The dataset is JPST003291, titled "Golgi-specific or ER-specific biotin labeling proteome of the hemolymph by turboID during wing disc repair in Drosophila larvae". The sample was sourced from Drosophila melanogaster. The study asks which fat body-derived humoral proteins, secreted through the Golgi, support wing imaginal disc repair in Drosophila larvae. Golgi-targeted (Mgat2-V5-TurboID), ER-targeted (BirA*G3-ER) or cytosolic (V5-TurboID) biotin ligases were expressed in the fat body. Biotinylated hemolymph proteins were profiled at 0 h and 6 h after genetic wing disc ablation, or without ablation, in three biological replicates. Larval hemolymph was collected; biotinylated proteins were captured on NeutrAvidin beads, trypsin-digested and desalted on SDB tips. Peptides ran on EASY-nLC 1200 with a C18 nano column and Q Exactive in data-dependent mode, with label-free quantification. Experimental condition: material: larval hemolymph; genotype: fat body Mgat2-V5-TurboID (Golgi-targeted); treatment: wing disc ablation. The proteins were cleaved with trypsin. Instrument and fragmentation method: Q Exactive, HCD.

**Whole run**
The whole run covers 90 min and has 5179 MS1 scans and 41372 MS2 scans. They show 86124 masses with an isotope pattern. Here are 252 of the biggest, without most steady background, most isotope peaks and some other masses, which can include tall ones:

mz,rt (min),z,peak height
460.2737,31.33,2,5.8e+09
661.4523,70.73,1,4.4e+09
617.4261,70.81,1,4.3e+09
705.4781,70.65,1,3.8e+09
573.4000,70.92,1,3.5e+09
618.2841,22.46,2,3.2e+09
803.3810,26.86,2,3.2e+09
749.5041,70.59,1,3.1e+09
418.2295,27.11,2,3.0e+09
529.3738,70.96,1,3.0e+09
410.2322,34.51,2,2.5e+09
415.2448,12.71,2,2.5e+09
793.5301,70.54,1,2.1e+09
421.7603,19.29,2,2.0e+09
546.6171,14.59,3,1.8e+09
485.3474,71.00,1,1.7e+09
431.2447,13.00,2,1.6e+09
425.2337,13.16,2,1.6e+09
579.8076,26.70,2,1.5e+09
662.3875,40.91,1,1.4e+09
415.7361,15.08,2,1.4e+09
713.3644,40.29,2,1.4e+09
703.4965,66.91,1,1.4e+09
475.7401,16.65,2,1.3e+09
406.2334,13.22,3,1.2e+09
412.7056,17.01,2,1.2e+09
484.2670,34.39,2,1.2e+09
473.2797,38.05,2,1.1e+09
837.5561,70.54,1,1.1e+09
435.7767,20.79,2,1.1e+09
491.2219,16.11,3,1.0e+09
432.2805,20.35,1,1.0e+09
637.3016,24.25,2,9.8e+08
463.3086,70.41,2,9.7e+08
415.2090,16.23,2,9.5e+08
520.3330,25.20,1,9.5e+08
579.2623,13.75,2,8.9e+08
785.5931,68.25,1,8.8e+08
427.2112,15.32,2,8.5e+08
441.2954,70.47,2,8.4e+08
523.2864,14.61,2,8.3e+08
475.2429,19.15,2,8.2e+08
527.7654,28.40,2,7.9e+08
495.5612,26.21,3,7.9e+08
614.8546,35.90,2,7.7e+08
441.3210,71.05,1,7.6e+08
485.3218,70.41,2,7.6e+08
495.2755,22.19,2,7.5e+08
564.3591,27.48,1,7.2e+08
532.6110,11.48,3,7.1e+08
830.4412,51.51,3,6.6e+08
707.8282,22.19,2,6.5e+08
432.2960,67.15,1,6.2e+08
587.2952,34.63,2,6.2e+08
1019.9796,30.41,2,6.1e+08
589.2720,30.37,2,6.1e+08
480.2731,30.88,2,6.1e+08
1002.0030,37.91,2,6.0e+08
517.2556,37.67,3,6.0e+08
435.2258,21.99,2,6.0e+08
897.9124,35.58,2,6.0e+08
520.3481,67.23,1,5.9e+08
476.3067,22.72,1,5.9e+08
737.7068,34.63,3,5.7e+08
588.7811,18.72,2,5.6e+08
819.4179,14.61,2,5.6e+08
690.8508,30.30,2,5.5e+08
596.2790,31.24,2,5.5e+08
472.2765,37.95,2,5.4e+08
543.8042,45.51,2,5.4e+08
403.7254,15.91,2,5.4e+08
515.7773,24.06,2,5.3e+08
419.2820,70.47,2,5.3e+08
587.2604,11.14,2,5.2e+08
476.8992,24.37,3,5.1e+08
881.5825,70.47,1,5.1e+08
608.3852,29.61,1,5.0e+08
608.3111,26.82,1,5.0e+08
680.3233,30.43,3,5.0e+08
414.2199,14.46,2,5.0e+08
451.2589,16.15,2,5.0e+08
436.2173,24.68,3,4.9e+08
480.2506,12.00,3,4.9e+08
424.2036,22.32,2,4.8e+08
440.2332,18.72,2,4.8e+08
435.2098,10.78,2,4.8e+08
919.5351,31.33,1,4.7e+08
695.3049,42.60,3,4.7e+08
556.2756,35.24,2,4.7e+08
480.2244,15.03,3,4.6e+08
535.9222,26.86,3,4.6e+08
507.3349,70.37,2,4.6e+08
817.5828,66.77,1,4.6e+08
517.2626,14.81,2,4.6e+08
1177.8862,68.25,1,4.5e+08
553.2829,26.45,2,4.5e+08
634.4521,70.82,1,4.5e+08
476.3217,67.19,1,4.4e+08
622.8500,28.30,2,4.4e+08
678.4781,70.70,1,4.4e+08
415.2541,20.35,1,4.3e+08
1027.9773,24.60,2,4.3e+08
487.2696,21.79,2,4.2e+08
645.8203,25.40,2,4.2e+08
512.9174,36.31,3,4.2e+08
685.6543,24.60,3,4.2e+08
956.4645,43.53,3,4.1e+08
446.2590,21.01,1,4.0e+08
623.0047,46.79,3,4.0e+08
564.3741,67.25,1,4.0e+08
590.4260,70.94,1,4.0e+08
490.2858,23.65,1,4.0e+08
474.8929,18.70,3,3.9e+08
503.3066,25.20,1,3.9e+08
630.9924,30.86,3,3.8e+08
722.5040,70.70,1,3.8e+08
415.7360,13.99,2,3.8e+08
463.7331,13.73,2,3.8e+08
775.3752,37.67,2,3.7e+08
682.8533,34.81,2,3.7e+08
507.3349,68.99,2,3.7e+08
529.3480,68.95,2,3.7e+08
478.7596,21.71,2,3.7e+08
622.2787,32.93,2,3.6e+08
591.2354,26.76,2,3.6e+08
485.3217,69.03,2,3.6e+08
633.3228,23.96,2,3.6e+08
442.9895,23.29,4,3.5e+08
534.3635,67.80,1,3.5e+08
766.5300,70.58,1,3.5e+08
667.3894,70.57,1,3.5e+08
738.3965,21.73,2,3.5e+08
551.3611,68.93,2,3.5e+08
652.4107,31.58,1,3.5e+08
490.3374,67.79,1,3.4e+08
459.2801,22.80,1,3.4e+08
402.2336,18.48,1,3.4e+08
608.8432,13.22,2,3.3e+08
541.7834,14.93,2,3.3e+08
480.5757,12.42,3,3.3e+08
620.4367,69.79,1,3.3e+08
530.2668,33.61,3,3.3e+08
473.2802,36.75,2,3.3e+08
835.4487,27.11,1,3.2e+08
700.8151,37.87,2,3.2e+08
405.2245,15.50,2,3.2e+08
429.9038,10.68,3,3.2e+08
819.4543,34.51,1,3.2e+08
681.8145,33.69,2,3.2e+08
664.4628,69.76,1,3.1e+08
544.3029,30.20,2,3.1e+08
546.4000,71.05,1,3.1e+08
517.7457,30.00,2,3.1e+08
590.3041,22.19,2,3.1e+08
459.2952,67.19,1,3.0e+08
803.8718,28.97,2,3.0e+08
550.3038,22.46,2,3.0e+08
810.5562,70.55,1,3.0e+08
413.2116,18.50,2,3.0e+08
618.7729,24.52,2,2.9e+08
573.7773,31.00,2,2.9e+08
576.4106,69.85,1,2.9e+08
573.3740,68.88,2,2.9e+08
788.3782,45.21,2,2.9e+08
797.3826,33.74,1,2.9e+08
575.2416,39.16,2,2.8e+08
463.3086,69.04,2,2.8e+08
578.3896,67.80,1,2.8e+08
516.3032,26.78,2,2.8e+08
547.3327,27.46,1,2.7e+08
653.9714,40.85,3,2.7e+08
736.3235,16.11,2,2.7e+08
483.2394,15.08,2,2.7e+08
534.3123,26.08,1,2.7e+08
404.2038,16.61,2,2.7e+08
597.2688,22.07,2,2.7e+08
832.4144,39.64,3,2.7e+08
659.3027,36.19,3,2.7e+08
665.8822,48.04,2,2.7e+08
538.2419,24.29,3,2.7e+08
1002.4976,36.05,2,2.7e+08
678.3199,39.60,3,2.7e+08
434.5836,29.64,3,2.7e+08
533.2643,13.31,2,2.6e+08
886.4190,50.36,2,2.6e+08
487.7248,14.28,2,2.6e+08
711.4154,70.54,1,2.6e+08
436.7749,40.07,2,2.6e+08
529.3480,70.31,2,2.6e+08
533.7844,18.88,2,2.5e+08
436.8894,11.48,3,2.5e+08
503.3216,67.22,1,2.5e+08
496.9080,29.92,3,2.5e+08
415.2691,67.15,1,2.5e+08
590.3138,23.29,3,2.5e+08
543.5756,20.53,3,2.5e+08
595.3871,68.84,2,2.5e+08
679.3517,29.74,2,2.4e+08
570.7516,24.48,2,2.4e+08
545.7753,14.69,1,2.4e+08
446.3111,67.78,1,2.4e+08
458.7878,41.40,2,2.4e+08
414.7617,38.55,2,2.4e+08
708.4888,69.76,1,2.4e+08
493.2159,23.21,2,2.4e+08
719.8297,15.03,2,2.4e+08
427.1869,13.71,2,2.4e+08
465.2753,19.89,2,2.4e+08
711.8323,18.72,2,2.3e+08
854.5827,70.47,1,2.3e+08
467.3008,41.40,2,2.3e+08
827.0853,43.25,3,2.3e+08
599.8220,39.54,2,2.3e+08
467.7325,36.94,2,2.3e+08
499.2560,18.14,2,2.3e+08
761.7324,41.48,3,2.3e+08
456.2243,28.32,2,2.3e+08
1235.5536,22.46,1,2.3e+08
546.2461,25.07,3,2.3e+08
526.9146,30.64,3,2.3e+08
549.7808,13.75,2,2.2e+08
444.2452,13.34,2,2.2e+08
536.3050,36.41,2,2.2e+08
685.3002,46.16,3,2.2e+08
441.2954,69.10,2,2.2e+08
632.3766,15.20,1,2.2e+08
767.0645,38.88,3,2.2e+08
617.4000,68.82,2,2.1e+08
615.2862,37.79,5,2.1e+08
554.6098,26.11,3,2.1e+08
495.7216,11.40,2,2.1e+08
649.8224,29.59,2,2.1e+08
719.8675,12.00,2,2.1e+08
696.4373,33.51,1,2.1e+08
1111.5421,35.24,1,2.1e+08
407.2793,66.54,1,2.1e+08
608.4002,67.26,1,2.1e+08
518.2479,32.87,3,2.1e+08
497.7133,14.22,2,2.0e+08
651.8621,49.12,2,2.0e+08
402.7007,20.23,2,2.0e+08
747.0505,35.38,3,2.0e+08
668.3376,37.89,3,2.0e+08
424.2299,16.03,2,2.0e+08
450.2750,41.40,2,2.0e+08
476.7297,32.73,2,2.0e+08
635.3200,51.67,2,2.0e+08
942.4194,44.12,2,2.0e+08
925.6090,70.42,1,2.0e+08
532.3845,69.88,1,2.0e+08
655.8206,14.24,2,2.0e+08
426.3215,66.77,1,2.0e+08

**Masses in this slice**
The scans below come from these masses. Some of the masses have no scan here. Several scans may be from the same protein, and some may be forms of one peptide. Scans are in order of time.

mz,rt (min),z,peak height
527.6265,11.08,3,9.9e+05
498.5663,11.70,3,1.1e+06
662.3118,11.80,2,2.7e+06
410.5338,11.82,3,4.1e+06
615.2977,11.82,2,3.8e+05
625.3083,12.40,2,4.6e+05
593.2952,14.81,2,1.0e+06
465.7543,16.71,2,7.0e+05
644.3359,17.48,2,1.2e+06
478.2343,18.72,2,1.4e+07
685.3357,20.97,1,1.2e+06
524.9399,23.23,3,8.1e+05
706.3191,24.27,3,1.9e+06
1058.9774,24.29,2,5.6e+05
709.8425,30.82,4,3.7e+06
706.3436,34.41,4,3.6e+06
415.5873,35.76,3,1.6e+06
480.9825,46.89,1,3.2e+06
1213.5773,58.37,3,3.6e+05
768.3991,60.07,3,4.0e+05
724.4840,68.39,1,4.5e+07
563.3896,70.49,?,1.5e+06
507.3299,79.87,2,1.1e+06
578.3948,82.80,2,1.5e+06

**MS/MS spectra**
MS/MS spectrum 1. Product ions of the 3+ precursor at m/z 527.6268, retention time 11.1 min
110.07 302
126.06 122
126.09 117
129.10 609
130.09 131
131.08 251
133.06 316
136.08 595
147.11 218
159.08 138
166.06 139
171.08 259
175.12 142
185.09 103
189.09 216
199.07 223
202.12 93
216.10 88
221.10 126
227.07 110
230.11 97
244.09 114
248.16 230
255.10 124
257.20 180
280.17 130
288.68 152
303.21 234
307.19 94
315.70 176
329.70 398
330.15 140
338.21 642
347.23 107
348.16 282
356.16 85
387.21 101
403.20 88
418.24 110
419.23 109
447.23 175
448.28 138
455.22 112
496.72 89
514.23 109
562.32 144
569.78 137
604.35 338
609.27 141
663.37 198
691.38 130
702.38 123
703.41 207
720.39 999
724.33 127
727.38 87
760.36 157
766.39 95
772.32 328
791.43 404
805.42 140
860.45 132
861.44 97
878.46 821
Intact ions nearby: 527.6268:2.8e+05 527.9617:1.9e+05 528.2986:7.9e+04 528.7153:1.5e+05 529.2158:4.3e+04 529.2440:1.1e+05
Peak assignments: {"147.11": "y1", "248.16": "y2", "347.23": "y3", "448.28": "y4", "562.32": "y5", "663.37": "y6", "720.39": "y7", "791.43": "y8", "878.46": "y9", "257.20": "b2", "129.10": "b2++", "604.35": "b5", "130.09": "y1-NH3", "702.38": "y7-H2O", "860.45": "y9-H2O", "861.44": "y9-NH3", "387.21": "b7-NH3++", "131.08": "SA-CO internal", "159.08": "SA internal", "185.09": "PS internal", "216.10": "TN internal", "230.11": "AGT internal", "330.15": "PSY-H2O internal", "348.16": "PSY internal", "136.08": "Imm-Y"}
Suggested sequence: KKPSYVSAGTNTVTK
Conf.: 0.99
Runners-up: -
Source protein: Large ribosomal subunit protein eL8 (RpL7A, P46223)

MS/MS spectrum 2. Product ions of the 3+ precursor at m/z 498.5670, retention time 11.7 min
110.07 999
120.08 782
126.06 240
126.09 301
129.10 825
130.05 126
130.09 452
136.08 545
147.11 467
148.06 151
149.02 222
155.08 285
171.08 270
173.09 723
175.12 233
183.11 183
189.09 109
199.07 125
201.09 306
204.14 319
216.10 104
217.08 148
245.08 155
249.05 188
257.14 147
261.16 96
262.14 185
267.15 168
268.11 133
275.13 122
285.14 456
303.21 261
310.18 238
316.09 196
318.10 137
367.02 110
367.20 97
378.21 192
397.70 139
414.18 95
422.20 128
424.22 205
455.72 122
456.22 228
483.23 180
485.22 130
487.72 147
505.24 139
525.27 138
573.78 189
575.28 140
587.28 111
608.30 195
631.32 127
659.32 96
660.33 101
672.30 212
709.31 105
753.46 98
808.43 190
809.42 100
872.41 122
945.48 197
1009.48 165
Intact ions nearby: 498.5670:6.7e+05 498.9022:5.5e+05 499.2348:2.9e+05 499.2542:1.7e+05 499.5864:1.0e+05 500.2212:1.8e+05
Peak assignments: {"147.11": "y1", "310.18": "y2", "525.27": "y4", "672.30": "y5", "872.41": "y7", "1009.48": "y8", "505.24": "y8++", "573.78": "y9++", "201.09": "b2", "485.22": "b4", "709.31": "b6", "129.10": "y1-H2O", "130.09": "y1-NH3", "608.30": "y5-CH4SO", "808.43": "y7-CH4SO", "945.48": "y8-CH4SO", "173.09": "a2", "414.18": "EFH internal", "422.20": "FHH internal", "110.07": "Imm-H", "120.08": "Imm-F", "136.08": "Imm-Y"}
Suggested sequence: AEFHHSIM[+15.9949]SQYK
Conf.: 0.99
Runners-up: -
Source protein: Desmoglein-1 (DSG1, Q02413, Homo sapiens), a common contaminant

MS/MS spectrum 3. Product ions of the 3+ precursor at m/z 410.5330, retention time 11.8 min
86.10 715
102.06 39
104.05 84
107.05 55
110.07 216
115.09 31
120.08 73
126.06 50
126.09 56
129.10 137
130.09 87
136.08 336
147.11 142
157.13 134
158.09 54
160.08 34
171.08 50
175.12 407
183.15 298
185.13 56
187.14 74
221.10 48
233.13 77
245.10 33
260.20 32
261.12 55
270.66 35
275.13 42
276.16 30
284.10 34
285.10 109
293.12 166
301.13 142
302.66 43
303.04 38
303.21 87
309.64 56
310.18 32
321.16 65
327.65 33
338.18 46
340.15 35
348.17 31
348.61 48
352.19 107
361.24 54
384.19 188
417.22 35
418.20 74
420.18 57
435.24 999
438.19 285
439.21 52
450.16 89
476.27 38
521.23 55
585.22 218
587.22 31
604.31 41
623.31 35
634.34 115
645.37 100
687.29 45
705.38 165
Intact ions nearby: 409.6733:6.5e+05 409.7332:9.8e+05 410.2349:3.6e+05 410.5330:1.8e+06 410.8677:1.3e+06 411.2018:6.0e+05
Peak assignments: {"175.12": "y1", "338.18": "y2", "435.24": "y3", "645.37": "y5", "301.13": "b2", "438.19": "b3", "585.22": "b4", "293.12": "b4++", "158.09": "y1-NH3", "321.16": "y2-NH3", "417.22": "y3-H2O", "420.18": "b3-H2O", "521.23": "b4-CH4SO", "233.13": "PY-CO internal", "245.10": "M[+15.9949]P internal", "261.12": "PY internal", "275.13": "HH internal", "285.10": "HM[+15.9949] internal", "86.10": "Imm-L/I", "104.05": "Imm-M", "110.07": "Imm-H", "136.08": "Imm-Y"}
Suggested sequence: YHHM[+15.9949]PIPYR
Conf.: 0.99
Runners-up: -
Source protein: Cuticular protein 49Ac, isoform C (Cpr49Ac, Q7JR69)

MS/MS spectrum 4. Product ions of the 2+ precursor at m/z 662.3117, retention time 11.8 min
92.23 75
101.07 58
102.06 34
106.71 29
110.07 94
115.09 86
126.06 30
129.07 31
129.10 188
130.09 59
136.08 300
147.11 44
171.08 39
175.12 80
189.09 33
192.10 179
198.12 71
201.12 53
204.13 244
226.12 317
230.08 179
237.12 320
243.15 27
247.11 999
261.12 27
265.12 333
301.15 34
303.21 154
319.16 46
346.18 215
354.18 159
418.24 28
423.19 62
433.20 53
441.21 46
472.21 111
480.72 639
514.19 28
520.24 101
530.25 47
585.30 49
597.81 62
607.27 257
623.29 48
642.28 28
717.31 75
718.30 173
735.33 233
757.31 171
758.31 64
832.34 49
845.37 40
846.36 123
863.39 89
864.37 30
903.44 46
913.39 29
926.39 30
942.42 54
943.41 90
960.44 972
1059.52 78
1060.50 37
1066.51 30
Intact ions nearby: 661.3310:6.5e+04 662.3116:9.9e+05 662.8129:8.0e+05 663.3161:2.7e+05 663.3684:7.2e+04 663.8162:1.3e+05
Peak assignments: {"147.11": "y1", "204.13": "y2", "319.16": "y3", "433.20": "y4", "520.24": "y5", "607.27": "y6", "735.33": "y7", "863.39": "y8", "960.44": "y9", "480.72": "y9++", "1059.52": "y10", "530.25": "y10++", "265.12": "b2", "129.10": "y1-H2O", "130.09": "y1-NH3", "301.15": "y3-H2O", "718.30": "y7-NH3", "845.37": "y8-H2O", "846.36": "y8-NH3", "423.19": "y8-H2O++", "943.41": "y9-NH3", "472.21": "y9-NH3++", "247.11": "b2-H2O", "346.18": "b3-H2O", "237.12": "a2", "198.12": "PQ-CO internal", "201.12": "TV internal", "226.12": "PQ internal", "354.18": "PQQ internal", "441.21": "PQQS internal", "642.28": "PQQSSN internal", "101.07": "Imm-Q", "136.08": "Imm-Y"}
Suggested sequence: YTVPQQSSNDGK
Conf.: 0.99
Runners-up: -
Source protein: Cuticular protein 49Ac, isoform C (Cpr49Ac, Q7JR69)

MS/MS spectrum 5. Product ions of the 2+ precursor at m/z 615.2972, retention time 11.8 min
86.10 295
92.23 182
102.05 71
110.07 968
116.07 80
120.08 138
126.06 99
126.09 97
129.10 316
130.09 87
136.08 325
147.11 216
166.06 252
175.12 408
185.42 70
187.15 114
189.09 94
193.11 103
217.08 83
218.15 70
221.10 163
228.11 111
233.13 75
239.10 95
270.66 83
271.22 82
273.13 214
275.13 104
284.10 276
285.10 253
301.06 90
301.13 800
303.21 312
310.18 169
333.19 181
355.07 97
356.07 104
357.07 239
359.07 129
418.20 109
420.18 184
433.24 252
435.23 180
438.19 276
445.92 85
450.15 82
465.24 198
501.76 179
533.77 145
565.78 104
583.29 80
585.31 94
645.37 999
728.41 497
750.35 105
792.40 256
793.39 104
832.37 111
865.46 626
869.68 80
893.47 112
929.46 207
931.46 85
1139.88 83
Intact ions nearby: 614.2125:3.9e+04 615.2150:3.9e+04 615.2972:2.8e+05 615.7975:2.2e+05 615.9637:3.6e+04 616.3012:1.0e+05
Same neutral mass as scan 3, at another charge and at about the same time. Shared peaks include that scan's b2, b3, y1, y3 and y5.
Peak assignments: {"175.12": "y1", "435.23": "y3", "645.37": "y5", "792.40": "y6", "929.46": "y7", "465.24": "y7++", "533.77": "y8++", "301.13": "b2", "438.19": "b3", "418.20": "y3-NH3", "728.41": "y6-CH4SO", "865.46": "y7-CH4SO", "433.24": "y7-CH4SO++", "501.76": "y8-CH4SO++", "420.18": "b3-H2O", "273.13": "a2", "275.13": "HH internal", "285.10": "HM[+15.9949] internal", "86.10": "Imm-L/I", "110.07": "Imm-H", "136.08": "Imm-Y"}
Suggested sequence: YHHM[+15.9949]PIPYR
Conf.: 0.99
Runners-up: -
Source protein: Cuticular protein 49Ac, isoform C (Cpr49Ac, Q7JR69)

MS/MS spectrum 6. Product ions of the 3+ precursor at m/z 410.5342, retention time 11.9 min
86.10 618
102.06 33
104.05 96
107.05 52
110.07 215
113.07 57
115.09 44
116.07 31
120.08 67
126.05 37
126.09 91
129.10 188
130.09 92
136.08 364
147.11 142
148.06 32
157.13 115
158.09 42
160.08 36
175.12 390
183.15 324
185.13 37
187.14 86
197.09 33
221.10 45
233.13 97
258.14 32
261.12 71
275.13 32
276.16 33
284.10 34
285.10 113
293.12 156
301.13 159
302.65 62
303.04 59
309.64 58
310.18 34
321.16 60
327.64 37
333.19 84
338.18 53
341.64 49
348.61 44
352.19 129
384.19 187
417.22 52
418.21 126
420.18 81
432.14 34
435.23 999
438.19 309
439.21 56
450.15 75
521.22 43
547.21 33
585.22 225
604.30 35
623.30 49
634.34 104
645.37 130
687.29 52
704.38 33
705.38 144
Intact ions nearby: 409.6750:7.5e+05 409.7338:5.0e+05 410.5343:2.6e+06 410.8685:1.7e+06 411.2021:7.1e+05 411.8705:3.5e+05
The same neutral mass as scan 5, in a different charge state and at about the same time. The peaks in common include scan 5's b2, b3, y1, y3 and y5.
Peak assignments: {"175.12": "y1", "338.18": "y2", "435.23": "y3", "645.37": "y5", "301.13": "b2", "438.19": "b3", "585.22": "b4", "293.12": "b4++", "341.64": "b5++", "158.09": "y1-NH3", "321.16": "y2-NH3", "417.22": "y3-H2O", "418.21": "y3-NH3", "420.18": "b3-H2O", "521.22": "b4-CH4SO", "233.13": "PY-CO internal", "261.12": "PY internal", "275.13": "HH internal", "285.10": "HM[+15.9949] internal", "86.10": "Imm-L/I", "104.05": "Imm-M", "110.07": "Imm-H", "136.08": "Imm-Y"}
Suggested sequence: YHHM[+15.9949]PIPYR
Conf.: 0.99
Runners-up: -
Source protein: Cuticular protein 49Ac, isoform C (Cpr49Ac, Q7JR69)

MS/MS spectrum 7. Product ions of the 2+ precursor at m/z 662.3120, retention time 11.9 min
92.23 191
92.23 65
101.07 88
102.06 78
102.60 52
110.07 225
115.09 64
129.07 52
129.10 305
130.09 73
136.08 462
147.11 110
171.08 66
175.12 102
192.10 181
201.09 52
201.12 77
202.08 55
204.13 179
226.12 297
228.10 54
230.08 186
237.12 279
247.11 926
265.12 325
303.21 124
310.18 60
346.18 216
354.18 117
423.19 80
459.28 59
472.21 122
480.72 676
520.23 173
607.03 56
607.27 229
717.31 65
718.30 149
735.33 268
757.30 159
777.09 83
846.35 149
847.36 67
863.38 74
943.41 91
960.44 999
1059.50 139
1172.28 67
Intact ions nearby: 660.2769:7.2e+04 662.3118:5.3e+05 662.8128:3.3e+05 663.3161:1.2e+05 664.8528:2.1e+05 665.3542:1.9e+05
Same precursor as scan 4 and at about the same time. The peaks in common include that scan's y2, y5, y6, y7, y8, y9, y9++ and y10.
Peak assignments: {"147.11": "y1", "204.13": "y2", "520.23": "y5", "607.27": "y6", "735.33": "y7", "863.38": "y8", "960.44": "y9", "480.72": "y9++", "1059.50": "y10", "265.12": "b2", "129.10": "y1-H2O", "130.09": "y1-NH3", "717.31": "y7-H2O", "718.30": "y7-NH3", "846.35": "y8-NH3", "423.19": "y8-H2O++", "943.41": "y9-NH3", "472.21": "y9-NH3++", "247.11": "b2-H2O", "346.18": "b3-H2O", "237.12": "a2", "201.12": "TV internal", "202.08": "SN internal", "226.12": "PQ internal", "354.18": "PQQ internal", "101.07": "Imm-Q", "136.08": "Imm-Y"}
Suggested sequence: YTVPQQSSNDGK
Conf.: 0.99
Runners-up: -
Source protein: Cuticular protein 49Ac, isoform C (Cpr49Ac, Q7JR69)

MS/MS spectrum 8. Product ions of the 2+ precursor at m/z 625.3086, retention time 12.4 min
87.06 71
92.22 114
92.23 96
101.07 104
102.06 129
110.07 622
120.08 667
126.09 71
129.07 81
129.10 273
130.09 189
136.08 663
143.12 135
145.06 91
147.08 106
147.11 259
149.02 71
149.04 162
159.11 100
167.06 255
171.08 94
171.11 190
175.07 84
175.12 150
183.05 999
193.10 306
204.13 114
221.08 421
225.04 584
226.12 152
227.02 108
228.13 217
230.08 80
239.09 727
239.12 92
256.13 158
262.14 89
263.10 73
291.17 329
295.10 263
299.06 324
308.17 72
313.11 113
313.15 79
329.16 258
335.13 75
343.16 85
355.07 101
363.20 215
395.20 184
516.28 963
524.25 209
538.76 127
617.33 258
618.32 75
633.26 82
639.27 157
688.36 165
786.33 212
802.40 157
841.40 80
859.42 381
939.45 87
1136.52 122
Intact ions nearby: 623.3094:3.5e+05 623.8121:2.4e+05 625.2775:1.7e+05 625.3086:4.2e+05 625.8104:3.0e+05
Peak assignments: {"147.11": "y1", "204.13": "y2", "291.17": "y3", "516.28": "y5", "617.33": "y6", "688.36": "y7", "802.40": "y8", "859.42": "y9", "1136.52": "y12", "171.11": "b2", "228.13": "b3", "129.10": "y1-H2O", "130.09": "y1-NH3", "143.12": "a2", "313.15": "PQS internal", "335.13": "YGN internal", "87.06": "Imm-N", "101.07": "Imm-Q", "136.08": "Imm-Y"}
Suggested sequence: LGGYGNATPQSGK
Conf.: 0.90
Runners-up: -
Source protein: RE23041p (Dmel\CG8160, Q8SZ23)

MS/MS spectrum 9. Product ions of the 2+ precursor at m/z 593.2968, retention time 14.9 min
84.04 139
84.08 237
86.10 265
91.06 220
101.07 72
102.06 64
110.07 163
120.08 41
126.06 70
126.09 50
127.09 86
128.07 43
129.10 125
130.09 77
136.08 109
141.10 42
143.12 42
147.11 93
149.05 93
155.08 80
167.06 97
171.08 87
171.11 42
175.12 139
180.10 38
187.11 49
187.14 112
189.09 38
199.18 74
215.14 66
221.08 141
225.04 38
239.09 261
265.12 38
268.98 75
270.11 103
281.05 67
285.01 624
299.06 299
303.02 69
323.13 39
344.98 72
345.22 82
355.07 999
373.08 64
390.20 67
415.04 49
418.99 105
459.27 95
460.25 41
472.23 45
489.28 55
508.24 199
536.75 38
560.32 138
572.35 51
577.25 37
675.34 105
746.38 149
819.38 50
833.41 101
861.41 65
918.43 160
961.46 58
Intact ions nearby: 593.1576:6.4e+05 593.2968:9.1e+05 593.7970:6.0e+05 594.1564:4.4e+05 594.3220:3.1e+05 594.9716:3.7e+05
Peak assignments: {"175.12": "y1", "390.20": "y3", "489.28": "y4", "560.32": "y5", "675.34": "y6", "746.38": "y7", "861.41": "y8", "918.43": "y9", "508.24": "y10++", "536.75": "y11++", "171.11": "b2", "143.12": "a2", "84.04": "Imm-Q-NH3", "86.10": "Imm-L/I", "101.07": "Imm-Q"}
Suggested sequence: LGPGDADAVSQR
Conf.: 0.99
Runners-up: -
Source protein: Serpin, putative (Spn43Ab, Q9U5W8)

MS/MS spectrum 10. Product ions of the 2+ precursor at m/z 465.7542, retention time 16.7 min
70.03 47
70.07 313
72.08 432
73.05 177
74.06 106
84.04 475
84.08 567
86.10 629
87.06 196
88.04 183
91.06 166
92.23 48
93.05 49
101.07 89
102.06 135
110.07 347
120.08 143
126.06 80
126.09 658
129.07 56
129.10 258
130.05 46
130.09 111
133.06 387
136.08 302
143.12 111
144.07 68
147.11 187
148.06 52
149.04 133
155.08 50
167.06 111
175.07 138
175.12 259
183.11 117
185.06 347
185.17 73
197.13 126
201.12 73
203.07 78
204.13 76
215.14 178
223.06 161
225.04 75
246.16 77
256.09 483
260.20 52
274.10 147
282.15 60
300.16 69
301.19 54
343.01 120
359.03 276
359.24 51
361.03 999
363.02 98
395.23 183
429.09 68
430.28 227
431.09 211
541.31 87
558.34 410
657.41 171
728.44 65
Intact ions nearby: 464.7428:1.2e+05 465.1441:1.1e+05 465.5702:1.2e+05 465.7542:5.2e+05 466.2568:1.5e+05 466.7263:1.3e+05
Peak assignments: {"175.12": "y1", "246.16": "y2", "359.24": "y3", "430.28": "y4", "558.34": "y5", "657.41": "y6", "728.44": "y7", "203.07": "b2", "274.10": "b3", "541.31": "y5-NH3", "185.06": "b2-H2O", "256.09": "b3-H2O", "88.04": "a1", "175.07": "a2", "72.08": "Imm-V", "84.04": "Imm-Q-NH3", "86.10": "Imm-L/I", "101.07": "Imm-Q"}
Suggested sequence: DSAVQALAR
Conf.: 0.99
Runners-up: -
Source protein: Zinc carboxypeptidase A 1 (Dmel\CG4408, Q9VCM8)

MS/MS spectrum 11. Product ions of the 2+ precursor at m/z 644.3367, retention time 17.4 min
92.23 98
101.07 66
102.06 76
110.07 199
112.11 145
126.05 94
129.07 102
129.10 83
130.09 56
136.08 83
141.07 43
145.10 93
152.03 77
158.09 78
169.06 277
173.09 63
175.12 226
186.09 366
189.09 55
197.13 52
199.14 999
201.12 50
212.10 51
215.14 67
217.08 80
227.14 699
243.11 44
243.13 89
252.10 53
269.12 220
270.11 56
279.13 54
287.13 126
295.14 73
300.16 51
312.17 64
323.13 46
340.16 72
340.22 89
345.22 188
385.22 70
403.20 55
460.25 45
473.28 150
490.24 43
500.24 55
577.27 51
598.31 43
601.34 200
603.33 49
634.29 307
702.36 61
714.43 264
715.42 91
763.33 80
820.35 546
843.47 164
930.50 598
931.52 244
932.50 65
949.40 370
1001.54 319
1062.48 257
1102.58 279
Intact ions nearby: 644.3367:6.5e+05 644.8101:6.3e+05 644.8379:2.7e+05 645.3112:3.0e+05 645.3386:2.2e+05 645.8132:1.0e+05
Peak assignments: {"175.12": "y1", "345.22": "y3", "473.28": "y4", "601.34": "y5", "714.43": "y6", "843.47": "y7", "930.50": "y8", "1001.54": "y9", "1102.58": "y10", "186.09": "b2", "287.13": "b3", "169.06": "b2-NH3", "269.12": "b3-H2O", "270.11": "b3-NH3", "340.16": "b4-H2O", "158.09": "a2", "101.07": "Imm-Q", "102.06": "Imm-E"}
Suggested sequence: GQTASELQQGLR
Conf.: 0.99
Runners-up: -
Source protein: Serpin, putative (Spn43Ab, Q9U5W8)

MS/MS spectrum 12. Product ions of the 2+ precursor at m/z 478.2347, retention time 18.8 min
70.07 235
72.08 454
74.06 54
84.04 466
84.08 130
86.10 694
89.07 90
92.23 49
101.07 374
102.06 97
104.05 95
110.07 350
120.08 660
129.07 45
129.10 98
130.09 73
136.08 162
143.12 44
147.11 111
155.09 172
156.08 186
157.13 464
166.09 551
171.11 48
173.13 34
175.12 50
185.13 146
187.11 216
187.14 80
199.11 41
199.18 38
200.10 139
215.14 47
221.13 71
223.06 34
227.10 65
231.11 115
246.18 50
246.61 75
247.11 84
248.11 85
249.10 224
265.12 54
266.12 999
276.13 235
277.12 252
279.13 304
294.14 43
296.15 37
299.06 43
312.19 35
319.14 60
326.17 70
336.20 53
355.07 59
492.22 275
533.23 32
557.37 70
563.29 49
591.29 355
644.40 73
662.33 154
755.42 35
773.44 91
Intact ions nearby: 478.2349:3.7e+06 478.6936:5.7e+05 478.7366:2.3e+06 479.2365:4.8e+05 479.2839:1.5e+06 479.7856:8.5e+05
Peak assignments: nothing assigned
Suggested sequence: no reliable match

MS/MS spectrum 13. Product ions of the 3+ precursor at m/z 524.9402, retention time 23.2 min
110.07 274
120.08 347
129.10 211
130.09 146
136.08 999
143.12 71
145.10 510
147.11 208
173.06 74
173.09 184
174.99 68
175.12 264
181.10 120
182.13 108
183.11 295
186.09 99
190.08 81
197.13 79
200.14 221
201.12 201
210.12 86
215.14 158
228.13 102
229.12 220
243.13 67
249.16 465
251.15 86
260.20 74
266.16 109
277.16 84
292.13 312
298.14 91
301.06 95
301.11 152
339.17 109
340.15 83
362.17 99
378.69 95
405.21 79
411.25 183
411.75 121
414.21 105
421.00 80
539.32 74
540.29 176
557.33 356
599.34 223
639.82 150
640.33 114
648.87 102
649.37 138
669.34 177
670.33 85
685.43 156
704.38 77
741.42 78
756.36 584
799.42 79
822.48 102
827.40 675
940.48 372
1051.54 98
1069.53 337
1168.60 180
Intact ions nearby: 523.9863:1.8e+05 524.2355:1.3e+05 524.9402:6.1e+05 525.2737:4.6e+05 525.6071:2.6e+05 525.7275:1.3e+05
Peak assignments: {"175.12": "y1", "411.25": "y3", "540.29": "y4", "669.34": "y5", "756.36": "y6", "378.69": "y6++", "827.40": "y7", "414.21": "y7++", "940.48": "y8", "1069.53": "y9", "1168.60": "y10", "277.16": "b2", "405.21": "b3", "639.82": "y11-H2O++", "249.16": "a2", "200.14": "QV-CO internal", "201.12": "VE-CO internal", "215.14": "EL-CO internal", "228.13": "QV internal", "229.12": "VE internal", "243.13": "EL internal", "292.13": "YQ internal", "110.07": "Imm-H", "136.08": "Imm-Y"}
Suggested sequence: IYQVELASEEHVR
Conf.: 0.99
Runners-up: -
Source protein: Zinc carboxypeptidase A 1 (Dmel\CG4408, Q9VCM8)

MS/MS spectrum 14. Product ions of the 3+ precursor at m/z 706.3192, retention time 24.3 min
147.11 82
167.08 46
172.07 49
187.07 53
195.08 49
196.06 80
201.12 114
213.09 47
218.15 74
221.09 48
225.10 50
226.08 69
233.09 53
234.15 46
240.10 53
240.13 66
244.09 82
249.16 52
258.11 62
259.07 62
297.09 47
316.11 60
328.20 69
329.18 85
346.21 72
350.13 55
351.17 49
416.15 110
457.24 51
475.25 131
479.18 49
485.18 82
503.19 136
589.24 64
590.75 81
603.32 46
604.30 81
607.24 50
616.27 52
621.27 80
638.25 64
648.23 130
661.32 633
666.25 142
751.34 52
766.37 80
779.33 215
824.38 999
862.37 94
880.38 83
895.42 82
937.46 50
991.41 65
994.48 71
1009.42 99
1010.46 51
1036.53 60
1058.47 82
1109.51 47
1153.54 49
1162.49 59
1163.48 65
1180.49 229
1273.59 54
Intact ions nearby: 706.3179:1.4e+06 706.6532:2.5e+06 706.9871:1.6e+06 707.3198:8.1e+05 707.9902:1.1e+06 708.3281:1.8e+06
Peak assignments: {"147.11": "y1", "218.15": "y2", "346.21": "y3", "475.25": "y4", "661.32": "y6", "824.38": "y7", "937.46": "y8", "994.48": "y9", "416.15": "b3", "503.19": "b4", "666.25": "b5", "779.33": "b6", "880.38": "b7", "1009.42": "b8", "1180.49": "b10", "590.75": "b10++", "201.12": "y2-NH3", "328.20": "y3-H2O", "329.18": "y3-NH3", "457.24": "y4-H2O", "485.18": "b4-H2O", "648.23": "b5-H2O", "862.37": "b7-H2O", "991.41": "b8-H2O", "751.34": "a6", "172.07": "NG internal", "187.07": "GE internal", "221.09": "YG internal", "225.10": "HS internal", "226.08": "EN-H2O internal", "240.10": "EQ-H2O internal", "244.09": "EN internal", "258.11": "EQ internal", "316.11": "GEE internal", "350.13": "YGE internal", "479.18": "YGEE internal"}
Suggested sequence: YDHSYLTENGIYGEEQAK
Conf.: 0.99
Runners-up: -
Source protein: Cuticular protein 49Ac, isoform C (Cpr49Ac, Q7JR69)

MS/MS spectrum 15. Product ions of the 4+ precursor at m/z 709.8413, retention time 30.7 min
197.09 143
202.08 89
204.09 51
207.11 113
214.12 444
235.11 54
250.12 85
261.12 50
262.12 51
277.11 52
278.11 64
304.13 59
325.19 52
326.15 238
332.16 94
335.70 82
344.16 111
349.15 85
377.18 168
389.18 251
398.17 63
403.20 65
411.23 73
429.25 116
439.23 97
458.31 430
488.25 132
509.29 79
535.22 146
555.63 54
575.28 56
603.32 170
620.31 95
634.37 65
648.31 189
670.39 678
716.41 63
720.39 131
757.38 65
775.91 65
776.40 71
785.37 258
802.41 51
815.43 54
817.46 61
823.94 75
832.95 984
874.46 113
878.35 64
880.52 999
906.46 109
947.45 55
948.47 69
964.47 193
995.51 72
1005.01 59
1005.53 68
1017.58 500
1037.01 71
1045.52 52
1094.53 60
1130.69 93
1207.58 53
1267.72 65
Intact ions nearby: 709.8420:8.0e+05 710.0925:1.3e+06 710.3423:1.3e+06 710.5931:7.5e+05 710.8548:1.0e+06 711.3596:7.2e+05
Peak assignments: {"458.31": "y4", "670.39": "y6", "335.70": "y6++", "880.52": "y8", "1017.58": "y9", "509.29": "y9++", "1267.72": "y11", "634.37": "y11++", "720.39": "y13++", "832.95": "y15++", "555.63": "y15+++", "906.46": "y16++", "1037.01": "y19++", "1094.53": "y20++", "214.12": "b2", "377.18": "b3", "878.35": "b9", "775.91": "y14-NH3++", "823.94": "y15-H2O++", "874.46": "y16-CH4SO++", "197.09": "b2-NH3", "202.08": "SN internal", "207.11": "YA-CO internal", "235.11": "YA internal", "250.12": "NY-CO internal", "262.12": "GGF internal", "278.11": "NY internal", "349.15": "NYA internal", "398.17": "PQGD internal", "535.22": "PQGDH internal", "648.31": "PQGDHI internal"}
Suggested sequence: VNYASNDGGFM[+15.9949]PQGDHIHPIPDAIVR
Conf.: 0.99
Runners-up: -
Source protein: Cuticular protein 49Ac, isoform C (Cpr49Ac, Q7JR69)

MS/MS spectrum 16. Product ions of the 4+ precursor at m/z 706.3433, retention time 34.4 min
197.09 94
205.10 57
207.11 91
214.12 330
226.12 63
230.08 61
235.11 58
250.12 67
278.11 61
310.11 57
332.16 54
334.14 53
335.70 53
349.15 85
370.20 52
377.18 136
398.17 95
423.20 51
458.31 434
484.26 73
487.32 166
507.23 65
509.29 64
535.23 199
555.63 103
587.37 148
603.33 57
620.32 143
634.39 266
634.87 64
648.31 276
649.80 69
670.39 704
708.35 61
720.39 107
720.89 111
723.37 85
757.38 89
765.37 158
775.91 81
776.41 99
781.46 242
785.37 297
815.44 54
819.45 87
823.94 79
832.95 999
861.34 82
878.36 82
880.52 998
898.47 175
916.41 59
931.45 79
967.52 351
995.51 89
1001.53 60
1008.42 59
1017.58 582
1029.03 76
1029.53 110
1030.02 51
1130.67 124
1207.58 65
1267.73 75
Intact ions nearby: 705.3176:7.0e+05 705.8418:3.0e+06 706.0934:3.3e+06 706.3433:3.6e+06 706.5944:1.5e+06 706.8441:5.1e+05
Peak assignments: {"458.31": "y4", "670.39": "y6", "335.70": "y6++", "880.52": "y8", "1017.58": "y9", "509.29": "y9++", "1130.67": "y10", "1267.73": "y11", "720.39": "y13++", "832.95": "y15++", "555.63": "y15+++", "898.47": "y16++", "1029.03": "y19++", "214.12": "b2", "377.18": "b3", "878.36": "b9", "775.91": "y14-NH3++", "823.94": "y15-H2O++", "197.09": "b2-NH3", "861.34": "b9-NH3", "207.11": "YA-CO internal", "226.12": "PQ internal", "230.08": "ND internal", "235.11": "YA internal", "250.12": "NY-CO internal", "278.11": "NY internal", "310.11": "GDH internal", "349.15": "NYA internal", "398.17": "PQGD internal", "423.20": "GDHI internal", "535.23": "PQGDH internal", "648.31": "PQGDHI internal", "720.89": "y13++ iso1", "776.41": "y14-NH3++ iso1", "1029.53": "y19++ iso1"}
Suggested sequence: VNYASNDGGFMPQGDHIHPIPDAIVR isolated at M+2
Conf.: 0.95
Runners-up: VNYASN[+0.9840]DGGFMPQGDHIHPIPDAIVR isolated at M+1 (confidence 0.05)
Deamidation and a 13C precursor both add about 1 Da.
Source protein: Cuticular protein 49Ac, isoform C (Cpr49Ac, Q7JR69)

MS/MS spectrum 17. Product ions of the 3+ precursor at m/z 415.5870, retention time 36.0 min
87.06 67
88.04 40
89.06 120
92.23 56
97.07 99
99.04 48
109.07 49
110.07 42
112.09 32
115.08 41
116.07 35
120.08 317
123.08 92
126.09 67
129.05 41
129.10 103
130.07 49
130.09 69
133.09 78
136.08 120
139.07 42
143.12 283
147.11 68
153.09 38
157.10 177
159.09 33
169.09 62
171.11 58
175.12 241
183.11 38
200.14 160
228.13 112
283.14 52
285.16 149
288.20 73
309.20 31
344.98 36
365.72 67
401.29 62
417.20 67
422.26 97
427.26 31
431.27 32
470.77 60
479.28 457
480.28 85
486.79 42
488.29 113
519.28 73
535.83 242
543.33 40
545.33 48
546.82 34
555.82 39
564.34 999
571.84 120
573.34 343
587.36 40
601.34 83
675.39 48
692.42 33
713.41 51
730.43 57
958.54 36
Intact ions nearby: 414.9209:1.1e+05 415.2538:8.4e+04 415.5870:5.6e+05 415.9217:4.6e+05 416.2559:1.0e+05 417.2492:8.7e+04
Peak assignments: nothing assigned
Suggested sequence: not identified

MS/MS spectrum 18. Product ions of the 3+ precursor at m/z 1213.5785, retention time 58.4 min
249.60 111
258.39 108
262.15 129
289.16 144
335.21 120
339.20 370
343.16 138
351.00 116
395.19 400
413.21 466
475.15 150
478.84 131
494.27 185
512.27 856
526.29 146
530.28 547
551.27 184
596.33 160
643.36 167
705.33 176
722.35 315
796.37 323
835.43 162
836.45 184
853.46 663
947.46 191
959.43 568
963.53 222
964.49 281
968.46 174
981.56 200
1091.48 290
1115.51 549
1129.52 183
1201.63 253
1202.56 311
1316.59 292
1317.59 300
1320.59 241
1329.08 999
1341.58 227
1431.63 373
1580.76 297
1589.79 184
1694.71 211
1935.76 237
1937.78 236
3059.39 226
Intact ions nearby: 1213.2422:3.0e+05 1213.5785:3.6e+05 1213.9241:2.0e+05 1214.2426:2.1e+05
Peak assignments: {"289.16": "y3", "796.37": "y7", "959.43": "y8", "1115.51": "y10", "1202.56": "y11", "1316.59": "y12", "1431.63": "y13", "1329.08": "y24++", "530.28": "b5", "643.36": "b6", "981.56": "b9", "1589.79": "b15", "1320.59": "y24-NH3++", "413.21": "b4-H2O", "512.27": "b5-H2O", "963.53": "b9-H2O", "339.20": "IPQ internal", "1317.59": "y12 iso1"}
Suggested sequence: DITTVIPQIPPDNANIIEC[+45.9877]IDNSGVYTNEYGGR isolated at M+1
Conf.: 0.90
Runners-up: -
Source protein: Desmoglein-1 (DSG1, Q02413, Homo sapiens), a common contaminant

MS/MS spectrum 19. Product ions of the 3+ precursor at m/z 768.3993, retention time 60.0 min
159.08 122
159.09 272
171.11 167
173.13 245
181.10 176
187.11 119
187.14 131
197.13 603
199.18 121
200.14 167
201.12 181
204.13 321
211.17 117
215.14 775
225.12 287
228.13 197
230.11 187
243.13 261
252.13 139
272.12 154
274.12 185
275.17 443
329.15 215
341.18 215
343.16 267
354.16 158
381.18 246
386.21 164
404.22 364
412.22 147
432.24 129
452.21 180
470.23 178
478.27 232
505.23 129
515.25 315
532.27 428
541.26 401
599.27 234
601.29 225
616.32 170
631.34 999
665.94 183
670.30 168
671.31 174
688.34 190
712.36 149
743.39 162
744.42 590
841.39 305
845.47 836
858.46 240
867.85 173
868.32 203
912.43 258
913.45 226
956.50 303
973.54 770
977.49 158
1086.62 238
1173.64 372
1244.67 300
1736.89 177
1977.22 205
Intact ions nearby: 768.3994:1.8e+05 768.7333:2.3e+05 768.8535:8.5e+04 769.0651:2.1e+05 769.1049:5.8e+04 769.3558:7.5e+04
Peak assignments: {"204.13": "y2", "275.17": "y3", "404.22": "y4", "532.27": "y5", "631.34": "y6", "744.42": "y7", "845.47": "y8", "973.54": "y9", "1086.62": "y10", "1173.64": "y11", "1244.67": "y12", "243.13": "b2", "712.36": "b7", "841.39": "b8", "912.43": "b9", "187.11": "y2-NH3", "386.21": "y4-H2O", "515.25": "y5-NH3", "956.50": "y9-NH3", "478.27": "y9-H2O++", "858.46": "y17-H2O++", "225.12": "b2-H2O", "354.16": "b3-H2O", "215.14": "a2", "159.08": "AS internal", "173.13": "SI-CO internal", "200.14": "VQ-CO internal", "201.12": "SI internal", "228.13": "VQ internal", "230.11": "QT internal", "272.12": "AAE internal", "329.15": "QEA internal", "341.18": "PTAA internal", "343.16": "AAEA internal", "470.23": "PTAAE internal", "541.26": "PTAAEA internal"}
Suggested sequence: EIEPTAAEAFASIQTIVQEAGK
Conf.: 0.99
Runners-up: -
Source protein: Zinc carboxypeptidase A 1 (Dmel\CG4408, Q9VCM8)

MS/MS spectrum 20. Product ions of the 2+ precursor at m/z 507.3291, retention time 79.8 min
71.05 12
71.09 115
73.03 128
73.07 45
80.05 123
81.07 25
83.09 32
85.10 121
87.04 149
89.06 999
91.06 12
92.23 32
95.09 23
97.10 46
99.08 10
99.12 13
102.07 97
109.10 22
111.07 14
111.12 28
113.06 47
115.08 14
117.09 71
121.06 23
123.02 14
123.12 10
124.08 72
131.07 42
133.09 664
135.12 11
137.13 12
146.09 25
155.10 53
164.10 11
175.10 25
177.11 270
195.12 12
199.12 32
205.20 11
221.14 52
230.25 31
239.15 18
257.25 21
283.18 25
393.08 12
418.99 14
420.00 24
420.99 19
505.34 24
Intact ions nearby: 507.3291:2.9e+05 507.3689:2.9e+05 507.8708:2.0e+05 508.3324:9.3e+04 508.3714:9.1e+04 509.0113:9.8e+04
Peak assignments: nothing assigned
Suggested sequence: unknown

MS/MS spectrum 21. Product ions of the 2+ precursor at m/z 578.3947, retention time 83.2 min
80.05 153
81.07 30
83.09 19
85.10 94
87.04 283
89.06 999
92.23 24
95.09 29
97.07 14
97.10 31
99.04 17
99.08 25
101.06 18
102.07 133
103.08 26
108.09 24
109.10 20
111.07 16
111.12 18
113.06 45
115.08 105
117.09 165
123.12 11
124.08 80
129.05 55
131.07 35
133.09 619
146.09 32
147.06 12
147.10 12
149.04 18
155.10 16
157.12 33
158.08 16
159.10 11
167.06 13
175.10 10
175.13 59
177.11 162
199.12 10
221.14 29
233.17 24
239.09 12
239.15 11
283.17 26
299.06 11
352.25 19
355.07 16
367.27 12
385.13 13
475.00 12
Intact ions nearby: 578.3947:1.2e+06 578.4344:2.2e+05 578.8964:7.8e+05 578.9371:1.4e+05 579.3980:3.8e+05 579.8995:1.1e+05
Peak assignments: nothing assigned
Suggested sequence: unidentified

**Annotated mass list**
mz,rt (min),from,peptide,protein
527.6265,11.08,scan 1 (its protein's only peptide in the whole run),KKPSYVSAGTNTVTK,RpL7A (rests on one peptide)
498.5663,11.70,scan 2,AEFHHSIM[+15.9949]SQYK,"DSG1 of Homo sapiens, a contaminant"
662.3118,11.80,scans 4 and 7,YTVPQQSSNDGK,Cpr49Ac
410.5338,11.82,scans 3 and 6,YHHM[+15.9949]PIPYR,Cpr49Ac
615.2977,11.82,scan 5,YHHM[+15.9949]PIPYR,Cpr49Ac
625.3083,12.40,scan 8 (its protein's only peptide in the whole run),LGGYGNATPQSGK,RE23041p (Q8SZ23) (rests on one peptide)
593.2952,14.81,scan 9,LGPGDADAVSQR,Spn43Ab
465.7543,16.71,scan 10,DSAVQALAR,Zinc carboxypeptidase A 1 (Q9VCM8)
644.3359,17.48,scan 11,GQTASELQQGLR,Spn43Ab
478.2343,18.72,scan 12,unknown,-
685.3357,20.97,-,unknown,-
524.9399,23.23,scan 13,IYQVELASEEHVR,Zinc carboxypeptidase A 1 (Q9VCM8)
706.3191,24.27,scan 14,YDHSYLTENGIYGEEQAK,Cpr49Ac
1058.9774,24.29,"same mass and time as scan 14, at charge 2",YDHSYLTENGIYGEEQAK,Cpr49Ac
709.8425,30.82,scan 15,VNYASNDGGFM[+15.9949]PQGDHIHPIPDAIVR,Cpr49Ac
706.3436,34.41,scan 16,VNYASNDGGFMPQGDHIHPIPDAIVR isolated at M+2,Cpr49Ac
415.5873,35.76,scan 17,unknown,-
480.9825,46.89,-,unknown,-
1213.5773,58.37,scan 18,DITTVIPQIPPDNANIIEC[+45.9877]IDNSGVYTNEYGGR isolated at M+1,"DSG1 of Homo sapiens, a contaminant"
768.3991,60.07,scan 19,EIEPTAAEAFASIQTIVQEAGK,Zinc carboxypeptidase A 1 (Q9VCM8)
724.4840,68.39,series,"likely an ethoxylated polymer, in a series 44.026 Da apart in neutral mass",-
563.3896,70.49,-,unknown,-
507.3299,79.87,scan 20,unknown,-
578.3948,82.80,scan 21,unknown,-

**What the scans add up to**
- Scans 2 and 18: 2 peptides of Desmoglein-1 (DSG1, Q02413, Homo sapiens), a common contaminant. These scans cover residues 355-366 and 608-640 of its 1049 residues.
- Scans 3, 4, 5, 6, 7, 14, 15 and 16: 4 peptides of Cuticular protein 49Ac, isoform C (Cpr49Ac, Q7JR69). These scans cover residues 31-42, 70-78, 175-192 and 217-242 of its 324 residues.
- Scans 9 and 11: 2 peptides of Serpin, putative (Spn43Ab, Q9U5W8). These scans cover residues 69-92 of its 393 residues.
- Scans 10, 13 and 19: 3 peptides of Zinc carboxypeptidase A 1 (Dmel\CG4408, Q9VCM8). These scans cover residues 86-98, 257-265 and 453-474 of its 479 residues.